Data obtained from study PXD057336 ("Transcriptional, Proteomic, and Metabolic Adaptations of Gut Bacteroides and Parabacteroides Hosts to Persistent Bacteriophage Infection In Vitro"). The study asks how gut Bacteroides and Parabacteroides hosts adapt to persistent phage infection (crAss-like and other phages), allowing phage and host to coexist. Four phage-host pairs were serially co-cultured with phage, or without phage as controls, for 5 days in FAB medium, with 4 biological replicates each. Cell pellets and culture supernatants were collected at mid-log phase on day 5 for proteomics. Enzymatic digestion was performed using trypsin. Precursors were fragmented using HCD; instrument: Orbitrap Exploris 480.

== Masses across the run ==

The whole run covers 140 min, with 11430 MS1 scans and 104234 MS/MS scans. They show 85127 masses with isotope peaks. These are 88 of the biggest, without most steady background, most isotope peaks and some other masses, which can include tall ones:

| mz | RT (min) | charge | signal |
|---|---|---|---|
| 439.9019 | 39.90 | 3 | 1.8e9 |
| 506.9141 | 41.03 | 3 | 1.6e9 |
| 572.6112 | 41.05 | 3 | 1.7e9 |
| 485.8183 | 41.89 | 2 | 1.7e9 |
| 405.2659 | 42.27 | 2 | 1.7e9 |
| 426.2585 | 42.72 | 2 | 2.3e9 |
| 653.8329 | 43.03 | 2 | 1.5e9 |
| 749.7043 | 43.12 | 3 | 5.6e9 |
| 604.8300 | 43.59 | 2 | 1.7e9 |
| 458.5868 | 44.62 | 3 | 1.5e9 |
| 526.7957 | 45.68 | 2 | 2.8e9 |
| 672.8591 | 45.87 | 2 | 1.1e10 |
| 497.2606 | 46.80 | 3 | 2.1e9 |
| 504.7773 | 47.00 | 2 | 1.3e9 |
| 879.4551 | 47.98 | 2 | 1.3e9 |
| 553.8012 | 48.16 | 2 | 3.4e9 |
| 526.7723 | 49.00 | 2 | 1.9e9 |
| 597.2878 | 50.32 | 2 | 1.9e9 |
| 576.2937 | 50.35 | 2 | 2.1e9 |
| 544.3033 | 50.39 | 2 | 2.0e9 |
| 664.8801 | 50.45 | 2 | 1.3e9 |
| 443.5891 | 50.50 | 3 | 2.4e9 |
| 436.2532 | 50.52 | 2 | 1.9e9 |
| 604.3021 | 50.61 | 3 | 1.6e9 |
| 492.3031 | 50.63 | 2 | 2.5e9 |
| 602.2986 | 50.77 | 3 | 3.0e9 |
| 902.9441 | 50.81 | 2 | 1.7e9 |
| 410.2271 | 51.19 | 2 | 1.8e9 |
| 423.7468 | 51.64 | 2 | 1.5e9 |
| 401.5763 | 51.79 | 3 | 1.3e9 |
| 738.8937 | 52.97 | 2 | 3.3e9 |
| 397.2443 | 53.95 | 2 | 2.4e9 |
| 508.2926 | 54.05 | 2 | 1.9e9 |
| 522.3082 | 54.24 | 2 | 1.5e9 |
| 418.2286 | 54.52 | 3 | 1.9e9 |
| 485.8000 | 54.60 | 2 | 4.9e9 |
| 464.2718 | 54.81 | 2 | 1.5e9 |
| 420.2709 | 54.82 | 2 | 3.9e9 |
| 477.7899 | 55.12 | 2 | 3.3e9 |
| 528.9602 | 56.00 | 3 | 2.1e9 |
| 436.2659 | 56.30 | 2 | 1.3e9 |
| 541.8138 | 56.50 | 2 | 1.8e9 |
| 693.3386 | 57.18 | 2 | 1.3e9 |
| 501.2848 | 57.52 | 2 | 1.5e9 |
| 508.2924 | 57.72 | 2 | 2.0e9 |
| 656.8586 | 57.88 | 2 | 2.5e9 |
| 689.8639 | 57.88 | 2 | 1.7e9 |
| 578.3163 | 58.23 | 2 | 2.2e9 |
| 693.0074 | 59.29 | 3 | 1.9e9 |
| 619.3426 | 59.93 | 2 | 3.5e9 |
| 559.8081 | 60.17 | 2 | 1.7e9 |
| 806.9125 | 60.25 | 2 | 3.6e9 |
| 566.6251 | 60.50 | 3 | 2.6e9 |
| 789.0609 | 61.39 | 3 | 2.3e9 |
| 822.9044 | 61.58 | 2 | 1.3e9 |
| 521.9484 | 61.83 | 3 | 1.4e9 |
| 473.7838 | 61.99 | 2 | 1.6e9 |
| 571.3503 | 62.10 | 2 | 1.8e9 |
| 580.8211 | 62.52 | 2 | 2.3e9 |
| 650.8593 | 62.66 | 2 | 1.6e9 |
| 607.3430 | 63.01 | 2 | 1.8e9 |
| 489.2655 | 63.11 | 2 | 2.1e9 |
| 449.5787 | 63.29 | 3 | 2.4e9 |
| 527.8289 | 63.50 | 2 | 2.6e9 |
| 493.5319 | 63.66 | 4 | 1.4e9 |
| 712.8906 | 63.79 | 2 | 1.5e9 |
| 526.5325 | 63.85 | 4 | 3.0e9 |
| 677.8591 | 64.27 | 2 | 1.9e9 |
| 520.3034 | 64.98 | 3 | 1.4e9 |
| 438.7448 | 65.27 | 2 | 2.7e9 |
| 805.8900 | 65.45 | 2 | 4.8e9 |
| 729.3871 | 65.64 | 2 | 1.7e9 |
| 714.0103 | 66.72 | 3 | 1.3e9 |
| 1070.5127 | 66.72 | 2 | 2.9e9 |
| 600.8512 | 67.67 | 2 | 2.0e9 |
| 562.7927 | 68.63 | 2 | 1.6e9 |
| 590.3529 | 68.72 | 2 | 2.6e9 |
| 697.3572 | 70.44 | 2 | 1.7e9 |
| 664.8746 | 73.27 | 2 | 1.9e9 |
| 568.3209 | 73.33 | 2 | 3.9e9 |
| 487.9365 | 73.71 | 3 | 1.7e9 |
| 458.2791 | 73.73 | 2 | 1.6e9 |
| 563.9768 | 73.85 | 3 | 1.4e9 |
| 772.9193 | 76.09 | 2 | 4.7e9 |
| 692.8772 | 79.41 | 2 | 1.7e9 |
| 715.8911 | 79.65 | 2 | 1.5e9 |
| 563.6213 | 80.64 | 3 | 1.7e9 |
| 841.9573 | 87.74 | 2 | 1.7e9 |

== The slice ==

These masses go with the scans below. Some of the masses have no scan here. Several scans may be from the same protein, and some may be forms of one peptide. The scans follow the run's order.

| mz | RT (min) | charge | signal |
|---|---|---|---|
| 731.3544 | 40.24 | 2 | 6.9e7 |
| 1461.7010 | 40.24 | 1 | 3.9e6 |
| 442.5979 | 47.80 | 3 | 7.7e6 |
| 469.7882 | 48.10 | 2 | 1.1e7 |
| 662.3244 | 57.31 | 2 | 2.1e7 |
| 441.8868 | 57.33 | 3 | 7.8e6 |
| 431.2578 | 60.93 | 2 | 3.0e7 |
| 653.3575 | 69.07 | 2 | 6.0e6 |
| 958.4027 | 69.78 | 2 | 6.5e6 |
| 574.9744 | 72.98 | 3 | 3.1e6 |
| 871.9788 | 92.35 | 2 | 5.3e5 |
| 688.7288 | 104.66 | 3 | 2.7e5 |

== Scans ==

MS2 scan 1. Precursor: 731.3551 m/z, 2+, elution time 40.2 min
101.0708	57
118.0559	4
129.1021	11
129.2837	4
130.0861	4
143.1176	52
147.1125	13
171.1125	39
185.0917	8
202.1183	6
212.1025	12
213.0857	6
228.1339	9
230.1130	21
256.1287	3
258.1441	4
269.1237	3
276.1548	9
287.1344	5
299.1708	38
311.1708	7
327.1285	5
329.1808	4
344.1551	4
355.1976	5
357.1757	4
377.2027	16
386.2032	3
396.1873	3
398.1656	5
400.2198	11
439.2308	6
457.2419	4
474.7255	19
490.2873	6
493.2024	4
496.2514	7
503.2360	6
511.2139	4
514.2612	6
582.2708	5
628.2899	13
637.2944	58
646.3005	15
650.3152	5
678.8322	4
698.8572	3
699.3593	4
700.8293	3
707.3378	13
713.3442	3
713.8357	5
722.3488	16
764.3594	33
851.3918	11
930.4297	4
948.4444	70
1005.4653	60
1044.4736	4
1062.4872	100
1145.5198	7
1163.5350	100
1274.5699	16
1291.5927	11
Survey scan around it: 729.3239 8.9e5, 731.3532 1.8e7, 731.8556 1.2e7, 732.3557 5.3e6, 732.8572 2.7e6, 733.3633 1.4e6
Peak annotations: 101.0708 imm(Q), 129.1021 y1-H2O, 130.0861 y1-NH3, 143.1176 a2, 147.1125 y1, 171.1125 b2, 185.0917 int(PS), 202.1183 int(QT-CO), 212.1025 int(GGP), 228.1339 int(VQ), 230.1130 int(QT), 258.1441 y2-H2O, 269.1237 int(QTG-H2O), 276.1548 y2, 287.1344 int(QTG), 299.1708 b3, 311.1708 int(VQT-H2O), 329.1808 int(VQT), 344.1551 int(QTGG), 377.2027 y3, 386.2032 int(VQTG), 400.2198 b4, 439.2308 b5-H2O, 457.2419 b5, 474.7255 y9²⁺, 490.2873 y4, 496.2514 b6-H2O, 503.2360 y10²⁺, 514.2612 b6, 582.2708 y12²⁺, 637.2944 y13-H2O²⁺, 646.3005 y13²⁺, 650.3152 y5, 707.3378 y6, 722.3488 p-H2O²⁺, 764.3594 y7, 851.3918 y8, 930.4297 y9-H2O, 948.4444 y9, 1005.4653 y10, 1044.4736 y11-H2O, 1062.4872 y11, 1145.5198 y12-H2O, 1163.5350 y12, 1274.5699 y13-NH3, 1291.5927 y13
Proposed peptides:
- AVQTGGPSGGC(cam)LTEK (high)
Source protein: NADP-reducing hydrogenase subunit HndC (hndC, A0A6N2UU34, Bacteroides intestinalis)

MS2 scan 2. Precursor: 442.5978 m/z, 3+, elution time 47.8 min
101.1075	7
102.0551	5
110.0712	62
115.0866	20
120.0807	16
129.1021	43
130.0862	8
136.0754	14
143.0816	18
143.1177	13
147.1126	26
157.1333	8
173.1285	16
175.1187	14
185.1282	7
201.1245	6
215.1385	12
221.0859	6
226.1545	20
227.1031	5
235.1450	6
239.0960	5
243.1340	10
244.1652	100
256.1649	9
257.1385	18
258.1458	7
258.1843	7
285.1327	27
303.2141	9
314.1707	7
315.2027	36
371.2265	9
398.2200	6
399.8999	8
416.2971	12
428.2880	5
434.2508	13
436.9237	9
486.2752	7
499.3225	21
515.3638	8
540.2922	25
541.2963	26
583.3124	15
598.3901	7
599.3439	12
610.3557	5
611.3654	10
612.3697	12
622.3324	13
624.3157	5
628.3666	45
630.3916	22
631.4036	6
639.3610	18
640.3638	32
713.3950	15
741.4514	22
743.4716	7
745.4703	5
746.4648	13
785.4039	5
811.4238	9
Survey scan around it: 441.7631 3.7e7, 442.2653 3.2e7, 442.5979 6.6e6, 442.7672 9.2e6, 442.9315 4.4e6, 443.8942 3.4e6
Peak annotations: 101.1075 a1, 102.0551 imm(E), 175.1187 y1, 226.1545 b2, 258.1843 y4²⁺, 303.2141 y2, 399.8999 y10³⁺, 416.2971 y3, 436.9237 p-NH3³⁺, 515.3638 y4, 583.3124 b5, 599.3439 y10²⁺, 630.3916 y5, 743.4716 y6, 811.4238 b7
Proposed peptides:
- KPEEVIDVIKR (high)
Source protein: NADP-reducing hydrogenase subunit HndC (hndC, A0A6N2UU34, Bacteroides intestinalis)
Likely co-fragmented peptide: HFLAAVPK (2+), giving 147.1126 y1, 244.1652 y2, 285.1327 b2, 398.2200 b3, 540.2922 b5, 598.3901 y6, 639.3610 b6

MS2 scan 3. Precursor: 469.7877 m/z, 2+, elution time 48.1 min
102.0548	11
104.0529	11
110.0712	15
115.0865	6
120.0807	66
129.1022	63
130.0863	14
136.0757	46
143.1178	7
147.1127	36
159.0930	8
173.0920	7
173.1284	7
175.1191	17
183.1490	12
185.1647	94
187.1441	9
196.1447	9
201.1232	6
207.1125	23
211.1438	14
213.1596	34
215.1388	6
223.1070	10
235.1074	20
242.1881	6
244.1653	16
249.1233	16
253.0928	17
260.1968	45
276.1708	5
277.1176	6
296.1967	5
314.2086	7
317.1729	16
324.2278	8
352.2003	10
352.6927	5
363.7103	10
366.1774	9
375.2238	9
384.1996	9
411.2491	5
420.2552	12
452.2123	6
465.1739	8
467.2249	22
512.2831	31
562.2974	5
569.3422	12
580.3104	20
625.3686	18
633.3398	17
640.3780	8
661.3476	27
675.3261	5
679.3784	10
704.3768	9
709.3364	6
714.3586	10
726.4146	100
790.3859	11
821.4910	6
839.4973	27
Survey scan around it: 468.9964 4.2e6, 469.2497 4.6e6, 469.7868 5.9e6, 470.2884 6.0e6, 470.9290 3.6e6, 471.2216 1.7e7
Peak annotations: 110.0712 imm(H), 129.1022 y1-H2O, 130.0863 y1-NH3, 147.1127 y1, 185.1647 a2, 187.1441 int(LT-CO), 213.1596 b2, 215.1388 int(LT), 242.1881 y2-H2O, 253.0928 int(HD), 260.1968 y2, 296.1967 b3-H2O, 314.2086 b3, 352.2003 int(TIH), 363.7103 y6²⁺, 366.1774 int(IHD), 375.2238 y3, 411.2491 y7-H2O²⁺, 420.2552 y7²⁺, 467.2249 int(TIHD), 512.2831 y4, 625.3686 y5, 679.3784 b6, 726.4146 y6, 821.4910 y7-H2O, 839.4973 y7
Proposed peptides:
- VLTIHDLK (high)
Source protein: NADP-reducing hydrogenase subunit HndC (hndC, A0A6N2UU34, Bacteroides intestinalis)

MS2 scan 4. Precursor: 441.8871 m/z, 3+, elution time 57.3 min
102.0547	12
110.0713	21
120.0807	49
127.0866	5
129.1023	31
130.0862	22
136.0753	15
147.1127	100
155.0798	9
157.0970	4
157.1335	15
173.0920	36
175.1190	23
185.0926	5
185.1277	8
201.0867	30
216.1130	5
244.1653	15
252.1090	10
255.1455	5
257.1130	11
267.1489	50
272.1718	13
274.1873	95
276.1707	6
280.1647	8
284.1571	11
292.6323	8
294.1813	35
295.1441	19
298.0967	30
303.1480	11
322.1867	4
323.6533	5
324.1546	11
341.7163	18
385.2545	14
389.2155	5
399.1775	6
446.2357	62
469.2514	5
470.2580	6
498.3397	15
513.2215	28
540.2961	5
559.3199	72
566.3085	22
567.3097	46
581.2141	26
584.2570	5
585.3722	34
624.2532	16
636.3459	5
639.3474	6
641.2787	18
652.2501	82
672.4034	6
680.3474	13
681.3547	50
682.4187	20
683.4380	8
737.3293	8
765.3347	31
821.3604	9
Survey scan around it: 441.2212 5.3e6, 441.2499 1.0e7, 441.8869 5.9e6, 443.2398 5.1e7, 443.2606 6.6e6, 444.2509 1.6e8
Peak annotations: 110.0713 imm(H), 175.1190 y1, 274.1873 y2, 280.1647 y5²⁺, 298.0967 b2, 389.2155 y3, 446.2357 y4, 559.3199 y5, 581.2141 b5, 624.2532 a6, 652.2501 b6, 672.4034 y6, 765.3347 b7
Proposed peptides:
- HC(cam)PADAILGDVR (high)
Source protein: NADP-reducing hydrogenase subunit HndC (hndC, A0A6N2UU34, Bacteroides intestinalis)
Likely co-fragmented peptide: HNFNAGPSILPR (3+), giving 252.1090 b2, 272.1718 y2, 385.2545 y3, 399.1775 b3, 498.3397 y4, 513.2215 b4, 584.2570 b5, 585.3722 y5, 641.2787 b6

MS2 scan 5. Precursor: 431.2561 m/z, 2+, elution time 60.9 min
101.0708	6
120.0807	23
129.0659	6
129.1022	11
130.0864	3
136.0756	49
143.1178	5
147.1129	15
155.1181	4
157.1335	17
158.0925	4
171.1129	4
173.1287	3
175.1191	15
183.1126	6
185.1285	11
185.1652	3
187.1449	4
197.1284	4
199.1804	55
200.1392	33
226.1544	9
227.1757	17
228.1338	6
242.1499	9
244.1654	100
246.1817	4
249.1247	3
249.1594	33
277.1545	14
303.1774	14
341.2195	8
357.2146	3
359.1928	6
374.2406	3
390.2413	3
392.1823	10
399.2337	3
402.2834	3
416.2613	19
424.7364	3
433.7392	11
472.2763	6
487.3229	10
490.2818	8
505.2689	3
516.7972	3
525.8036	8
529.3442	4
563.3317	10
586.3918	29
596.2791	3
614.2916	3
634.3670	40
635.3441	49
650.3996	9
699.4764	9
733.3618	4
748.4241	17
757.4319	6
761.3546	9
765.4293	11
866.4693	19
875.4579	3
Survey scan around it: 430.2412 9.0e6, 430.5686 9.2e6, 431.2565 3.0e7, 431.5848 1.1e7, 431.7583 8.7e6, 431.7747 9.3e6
Peak annotations: 129.1022 y1-H2O, 130.0864 y1-NH3, 136.0756 imm(Y), 147.1129 y1, 199.1804 a2, 226.1544 y2-H2O, 227.1757 b2, 244.1654 y2, 359.1928 y3, 390.2413 b3, 392.1823 int(YID), 472.2763 y4, 505.2689 int(LYID), 635.3441 y5, 748.4241 y6
Proposed peptides:
- LLYIDPK (high)
Source protein: NADP-reducing hydrogenase subunit HndC (hndC, A0A6N2UU34, Bacteroides intestinalis)

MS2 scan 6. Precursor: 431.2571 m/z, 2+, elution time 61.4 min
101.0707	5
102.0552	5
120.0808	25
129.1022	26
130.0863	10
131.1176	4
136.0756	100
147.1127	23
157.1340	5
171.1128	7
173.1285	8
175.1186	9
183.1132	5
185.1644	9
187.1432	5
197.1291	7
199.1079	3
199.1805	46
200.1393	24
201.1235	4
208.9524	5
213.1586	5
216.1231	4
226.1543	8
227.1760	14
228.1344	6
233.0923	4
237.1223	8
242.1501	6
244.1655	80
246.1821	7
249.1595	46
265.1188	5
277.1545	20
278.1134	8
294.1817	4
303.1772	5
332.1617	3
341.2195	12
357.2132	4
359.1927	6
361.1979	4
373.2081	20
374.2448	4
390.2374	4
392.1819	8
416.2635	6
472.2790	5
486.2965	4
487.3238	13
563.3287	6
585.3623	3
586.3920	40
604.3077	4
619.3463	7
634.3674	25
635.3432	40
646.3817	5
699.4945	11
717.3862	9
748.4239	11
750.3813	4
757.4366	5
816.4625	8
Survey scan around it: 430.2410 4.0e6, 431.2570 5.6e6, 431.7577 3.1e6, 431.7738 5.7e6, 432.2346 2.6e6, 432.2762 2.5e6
Same precursor as scan 5 and at about the same time. Recurring here: that scan's b2, b3, y1, y2, y3, y4, y5 and y6.
Peak annotations: 129.1022 y1-H2O, 130.0863 y1-NH3, 136.0756 imm(Y), 147.1127 y1, 199.1805 a2, 226.1543 y2-H2O, 227.1760 b2, 244.1655 y2, 249.1595 int(LY-CO), 277.1545 int(LY), 359.1927 y3, 390.2374 b3, 392.1819 int(YID), 472.2790 y4, 635.3432 y5, 748.4239 y6
Proposed peptides:
- LLYIDPK (high)
Source protein: NADP-reducing hydrogenase subunit HndC (hndC, A0A6N2UU34, Bacteroides intestinalis)

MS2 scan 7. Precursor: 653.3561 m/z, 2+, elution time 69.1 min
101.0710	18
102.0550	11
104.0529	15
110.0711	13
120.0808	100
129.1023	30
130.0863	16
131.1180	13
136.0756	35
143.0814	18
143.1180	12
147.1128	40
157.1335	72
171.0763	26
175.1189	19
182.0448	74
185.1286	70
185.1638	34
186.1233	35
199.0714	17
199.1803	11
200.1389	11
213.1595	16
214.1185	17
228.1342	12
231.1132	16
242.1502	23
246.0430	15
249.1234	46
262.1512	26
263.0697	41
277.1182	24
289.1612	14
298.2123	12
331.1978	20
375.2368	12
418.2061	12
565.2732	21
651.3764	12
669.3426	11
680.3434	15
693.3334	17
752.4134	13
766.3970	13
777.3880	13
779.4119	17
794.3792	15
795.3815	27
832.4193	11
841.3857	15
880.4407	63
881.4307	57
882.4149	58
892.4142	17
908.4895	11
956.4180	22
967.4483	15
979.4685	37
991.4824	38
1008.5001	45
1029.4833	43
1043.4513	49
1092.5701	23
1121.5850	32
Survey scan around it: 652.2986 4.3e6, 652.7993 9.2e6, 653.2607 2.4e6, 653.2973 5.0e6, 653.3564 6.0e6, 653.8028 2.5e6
Peak annotations: 101.0710 imm(Q), 102.0550 imm(E), 129.1023 y1-H2O, 130.0863 y1-NH3, 136.0756 imm(Y), 147.1128 y1, 157.1335 a2, 185.1286 b2, 298.2123 b3, 651.3764 y5, 766.3970 y6, 880.4407 y7, 991.4824 y8-NH3, 1008.5001 y8, 1121.5850 y9
Proposed peptides:
- ALLQNDYELVK (high)
Source protein: Chondroitinase (DWX27_10055, A0A3E4IPB3, Bacteroides intestinalis)
Likely co-fragmented peptide: AAANSLVFMAPSK (2+), giving 143.0814 b2, 214.1185 b3, 331.1978 y3, 680.3434 y6, 779.4119 y7

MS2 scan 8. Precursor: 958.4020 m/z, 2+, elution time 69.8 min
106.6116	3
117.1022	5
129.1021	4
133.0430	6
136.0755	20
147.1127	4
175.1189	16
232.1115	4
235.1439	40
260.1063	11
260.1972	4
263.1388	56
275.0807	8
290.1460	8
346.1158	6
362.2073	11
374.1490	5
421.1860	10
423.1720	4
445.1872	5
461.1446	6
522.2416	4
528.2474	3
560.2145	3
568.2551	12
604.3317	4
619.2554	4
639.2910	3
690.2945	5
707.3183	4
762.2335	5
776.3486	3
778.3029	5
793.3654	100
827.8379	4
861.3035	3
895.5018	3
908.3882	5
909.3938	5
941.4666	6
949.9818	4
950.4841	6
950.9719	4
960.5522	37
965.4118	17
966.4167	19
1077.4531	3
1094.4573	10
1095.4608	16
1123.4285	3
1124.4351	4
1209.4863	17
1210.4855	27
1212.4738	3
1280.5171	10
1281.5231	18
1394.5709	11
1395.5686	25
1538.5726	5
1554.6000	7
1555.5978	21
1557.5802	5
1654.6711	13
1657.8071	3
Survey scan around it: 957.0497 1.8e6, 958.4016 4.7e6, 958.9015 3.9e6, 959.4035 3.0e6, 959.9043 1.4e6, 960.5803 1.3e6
Peak annotations: 133.0430 imm(C(cam)), 136.0755 imm(Y), 175.1189 y1, 232.1115 int(VC(cam)-CO), 235.1439 a2, 260.1063 int(VC(cam)), 263.1388 b2, 275.0807 int(C(cam)N), 290.1460 y2, 346.1158 int(C(cam)NA), 362.2073 b3, 374.1490 int(VC(cam)N), 421.1860 y3, 445.1872 int(VC(cam)NA), 461.1446 int(C(cam)NAD), 522.2416 b4, 568.2551 y4, 619.2554 b5-NH3, 639.2910 y5, 690.2945 b6-NH3, 707.3183 b6, 793.3654 y7, 908.3882 y8, 909.3938 y8 isotope, 965.4118 y9, 966.4167 y9 isotope, 1094.4573 y10, 1123.4285 b10, 1124.4351 b10 isotope, 1209.4863 y11, 1280.5171 y12, 1394.5709 y13, 1554.6000 y14
Proposed peptides:
- YVVC(cam)NADEGDPGAFMDR (high)
Source protein: NADP-reducing hydrogenase subunit HndC (hndC, A0A6N2UU34, Bacteroides intestinalis)

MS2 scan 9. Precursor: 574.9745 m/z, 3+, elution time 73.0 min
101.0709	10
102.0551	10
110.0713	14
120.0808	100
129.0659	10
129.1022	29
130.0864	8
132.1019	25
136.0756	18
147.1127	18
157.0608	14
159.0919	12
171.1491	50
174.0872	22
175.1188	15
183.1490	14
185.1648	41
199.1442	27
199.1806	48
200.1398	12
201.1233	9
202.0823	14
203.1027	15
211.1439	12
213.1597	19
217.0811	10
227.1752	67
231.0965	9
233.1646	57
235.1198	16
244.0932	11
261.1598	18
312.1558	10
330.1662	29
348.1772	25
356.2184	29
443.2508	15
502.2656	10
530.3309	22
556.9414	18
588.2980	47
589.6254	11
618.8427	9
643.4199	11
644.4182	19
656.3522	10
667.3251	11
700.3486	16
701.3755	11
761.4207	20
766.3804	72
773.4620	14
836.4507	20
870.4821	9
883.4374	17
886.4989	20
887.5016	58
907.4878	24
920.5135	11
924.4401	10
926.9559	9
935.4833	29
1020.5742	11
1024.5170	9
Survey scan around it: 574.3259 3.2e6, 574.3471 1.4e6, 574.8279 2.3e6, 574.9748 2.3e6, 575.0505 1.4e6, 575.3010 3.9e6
Peak annotations: 101.0709 imm(Q), 102.0551 imm(E), 120.0808 imm(F), 129.1022 y1-H2O, 130.0864 y1-NH3, 136.0756 imm(Y), 147.1127 y1, 174.0872 a2, 202.0823 b2, 656.3522 y11²⁺, 761.4207 y13²⁺, 836.4507 y7, 907.4878 y8, 1020.5742 y9
Proposed peptides:
- NSPLYQIAGDEFIKK (fairly high)
Source protein: Beta-xylanase (BILFYP9_04759, A0A6N2XG51, Bacteroides intestinalis)

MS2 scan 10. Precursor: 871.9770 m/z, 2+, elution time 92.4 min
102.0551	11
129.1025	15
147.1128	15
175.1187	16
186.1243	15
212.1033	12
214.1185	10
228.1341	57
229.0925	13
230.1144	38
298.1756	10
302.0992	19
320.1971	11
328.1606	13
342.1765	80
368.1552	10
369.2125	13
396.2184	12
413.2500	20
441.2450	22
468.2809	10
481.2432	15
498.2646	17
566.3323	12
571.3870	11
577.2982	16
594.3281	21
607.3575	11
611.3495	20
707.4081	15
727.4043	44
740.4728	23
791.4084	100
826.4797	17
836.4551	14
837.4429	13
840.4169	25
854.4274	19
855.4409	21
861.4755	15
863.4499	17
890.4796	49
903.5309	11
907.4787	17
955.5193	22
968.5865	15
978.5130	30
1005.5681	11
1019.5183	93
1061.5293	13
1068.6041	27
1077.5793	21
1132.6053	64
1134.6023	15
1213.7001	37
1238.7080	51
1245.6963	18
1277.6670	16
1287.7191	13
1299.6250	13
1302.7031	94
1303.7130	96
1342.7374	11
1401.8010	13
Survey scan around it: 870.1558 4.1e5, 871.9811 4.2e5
Peak annotations: 102.0551 imm(E), 175.1187 y1, 186.1243 int(NV-CO), 214.1185 int(NV), 228.1341 b2, 229.0925 int(NN), 328.1606 int(NNV), 342.1765 b3, 413.2500 a4, 441.2450 b4, 481.2432 b5-NH3, 498.2646 b5, 594.3281 b6-NH3, 611.3495 b6, 707.4081 b7-NH3, 727.4043 y7-CH4SO, 791.4084 y7, 826.4797 y8-CH4SO, 836.4551 b8-NH3, 890.4796 y8, 955.5193 y9-CH4SO, 1019.5183 y9, 1068.6041 y10-CH4SO, 1132.6053 y10, 1238.7080 y12-CH4SO, 1245.6963 y11, 1302.7031 y12, 1303.7130 y12 isotope
Proposed peptides:
- INNVGLIEVPM(ox)GTTLR (high)
Source protein: NADP-reducing hydrogenase subunit HndC (hndC, A0A6N2UU34, Bacteroides intestinalis)

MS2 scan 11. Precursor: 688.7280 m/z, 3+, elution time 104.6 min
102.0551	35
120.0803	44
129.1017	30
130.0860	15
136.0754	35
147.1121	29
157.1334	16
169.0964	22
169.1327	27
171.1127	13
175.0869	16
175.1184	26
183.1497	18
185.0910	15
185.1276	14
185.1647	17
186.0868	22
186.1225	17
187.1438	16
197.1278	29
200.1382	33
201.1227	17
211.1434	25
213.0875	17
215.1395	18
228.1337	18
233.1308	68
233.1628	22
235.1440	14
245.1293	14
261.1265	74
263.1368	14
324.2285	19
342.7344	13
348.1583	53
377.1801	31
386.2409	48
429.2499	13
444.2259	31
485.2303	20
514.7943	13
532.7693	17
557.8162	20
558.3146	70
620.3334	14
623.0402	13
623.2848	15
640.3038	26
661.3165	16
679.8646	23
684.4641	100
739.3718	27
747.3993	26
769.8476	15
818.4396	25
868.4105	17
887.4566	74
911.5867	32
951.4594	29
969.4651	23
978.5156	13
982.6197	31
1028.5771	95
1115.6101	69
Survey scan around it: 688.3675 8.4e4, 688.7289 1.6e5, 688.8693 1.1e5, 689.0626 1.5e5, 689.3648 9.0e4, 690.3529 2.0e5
Peak annotations: 102.0551 imm(E), 129.1017 y1-H2O, 130.0860 y1-NH3, 147.1121 y1, 171.1127 a2, 324.2285 int(IPI), 342.7344 y6²⁺, 623.2848 b6-NH3, 640.3038 b6, 684.4641 y6, 739.3718 b7, 868.4105 b8, 911.5867 y8, 951.4594 b9-H2O, 969.4651 b9, 982.6197 y9
Proposed peptides:
- PTNVNNVETLANIPIILTK (fairly high)
Source protein: NADP-reducing hydrogenase subunit HndC (hndC, A0A6N2UU34, Bacteroides intestinalis)

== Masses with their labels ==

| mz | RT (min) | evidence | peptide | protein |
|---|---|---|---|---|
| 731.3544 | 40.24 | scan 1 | AVQTGGPSGGC(cam)LTEK | hndC |
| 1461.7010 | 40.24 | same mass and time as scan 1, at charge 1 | AVQTGGPSGGC(cam)LTEK | hndC |
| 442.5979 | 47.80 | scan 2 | KPEEVIDVIKR | hndC |
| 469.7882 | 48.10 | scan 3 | VLTIHDLK | hndC |
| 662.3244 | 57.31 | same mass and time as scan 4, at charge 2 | HC(cam)PADAILGDVR | hndC |
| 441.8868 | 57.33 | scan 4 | HC(cam)PADAILGDVR | hndC |
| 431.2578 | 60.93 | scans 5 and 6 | LLYIDPK | hndC |
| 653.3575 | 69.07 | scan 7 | ALLQNDYELVK | Chondroitinase (A0A3E4IPB3) |
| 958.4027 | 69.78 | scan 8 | YVVC(cam)NADEGDPGAFMDR | hndC |
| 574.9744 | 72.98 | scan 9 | NSPLYQIAGDEFIKK | Beta-xylanase (A0A6N2XG51) |
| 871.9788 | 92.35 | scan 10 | INNVGLIEVPM(ox)GTTLR | hndC |
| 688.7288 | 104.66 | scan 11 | PTNVNNVETLANIPIILTK | hndC |

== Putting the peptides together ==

- Scans 1, 2, 3, 4, 5, 6, 8, 10 and 11: 8 peptides of NADP-reducing hydrogenase subunit HndC (hndC, A0A6N2UU34, Bacteroides intestinalis). These scans cover residues 3-10, 130-136, 189-199, 228-244, 355-373, 398-413, 431-445 and 596-607 of its 635 residues.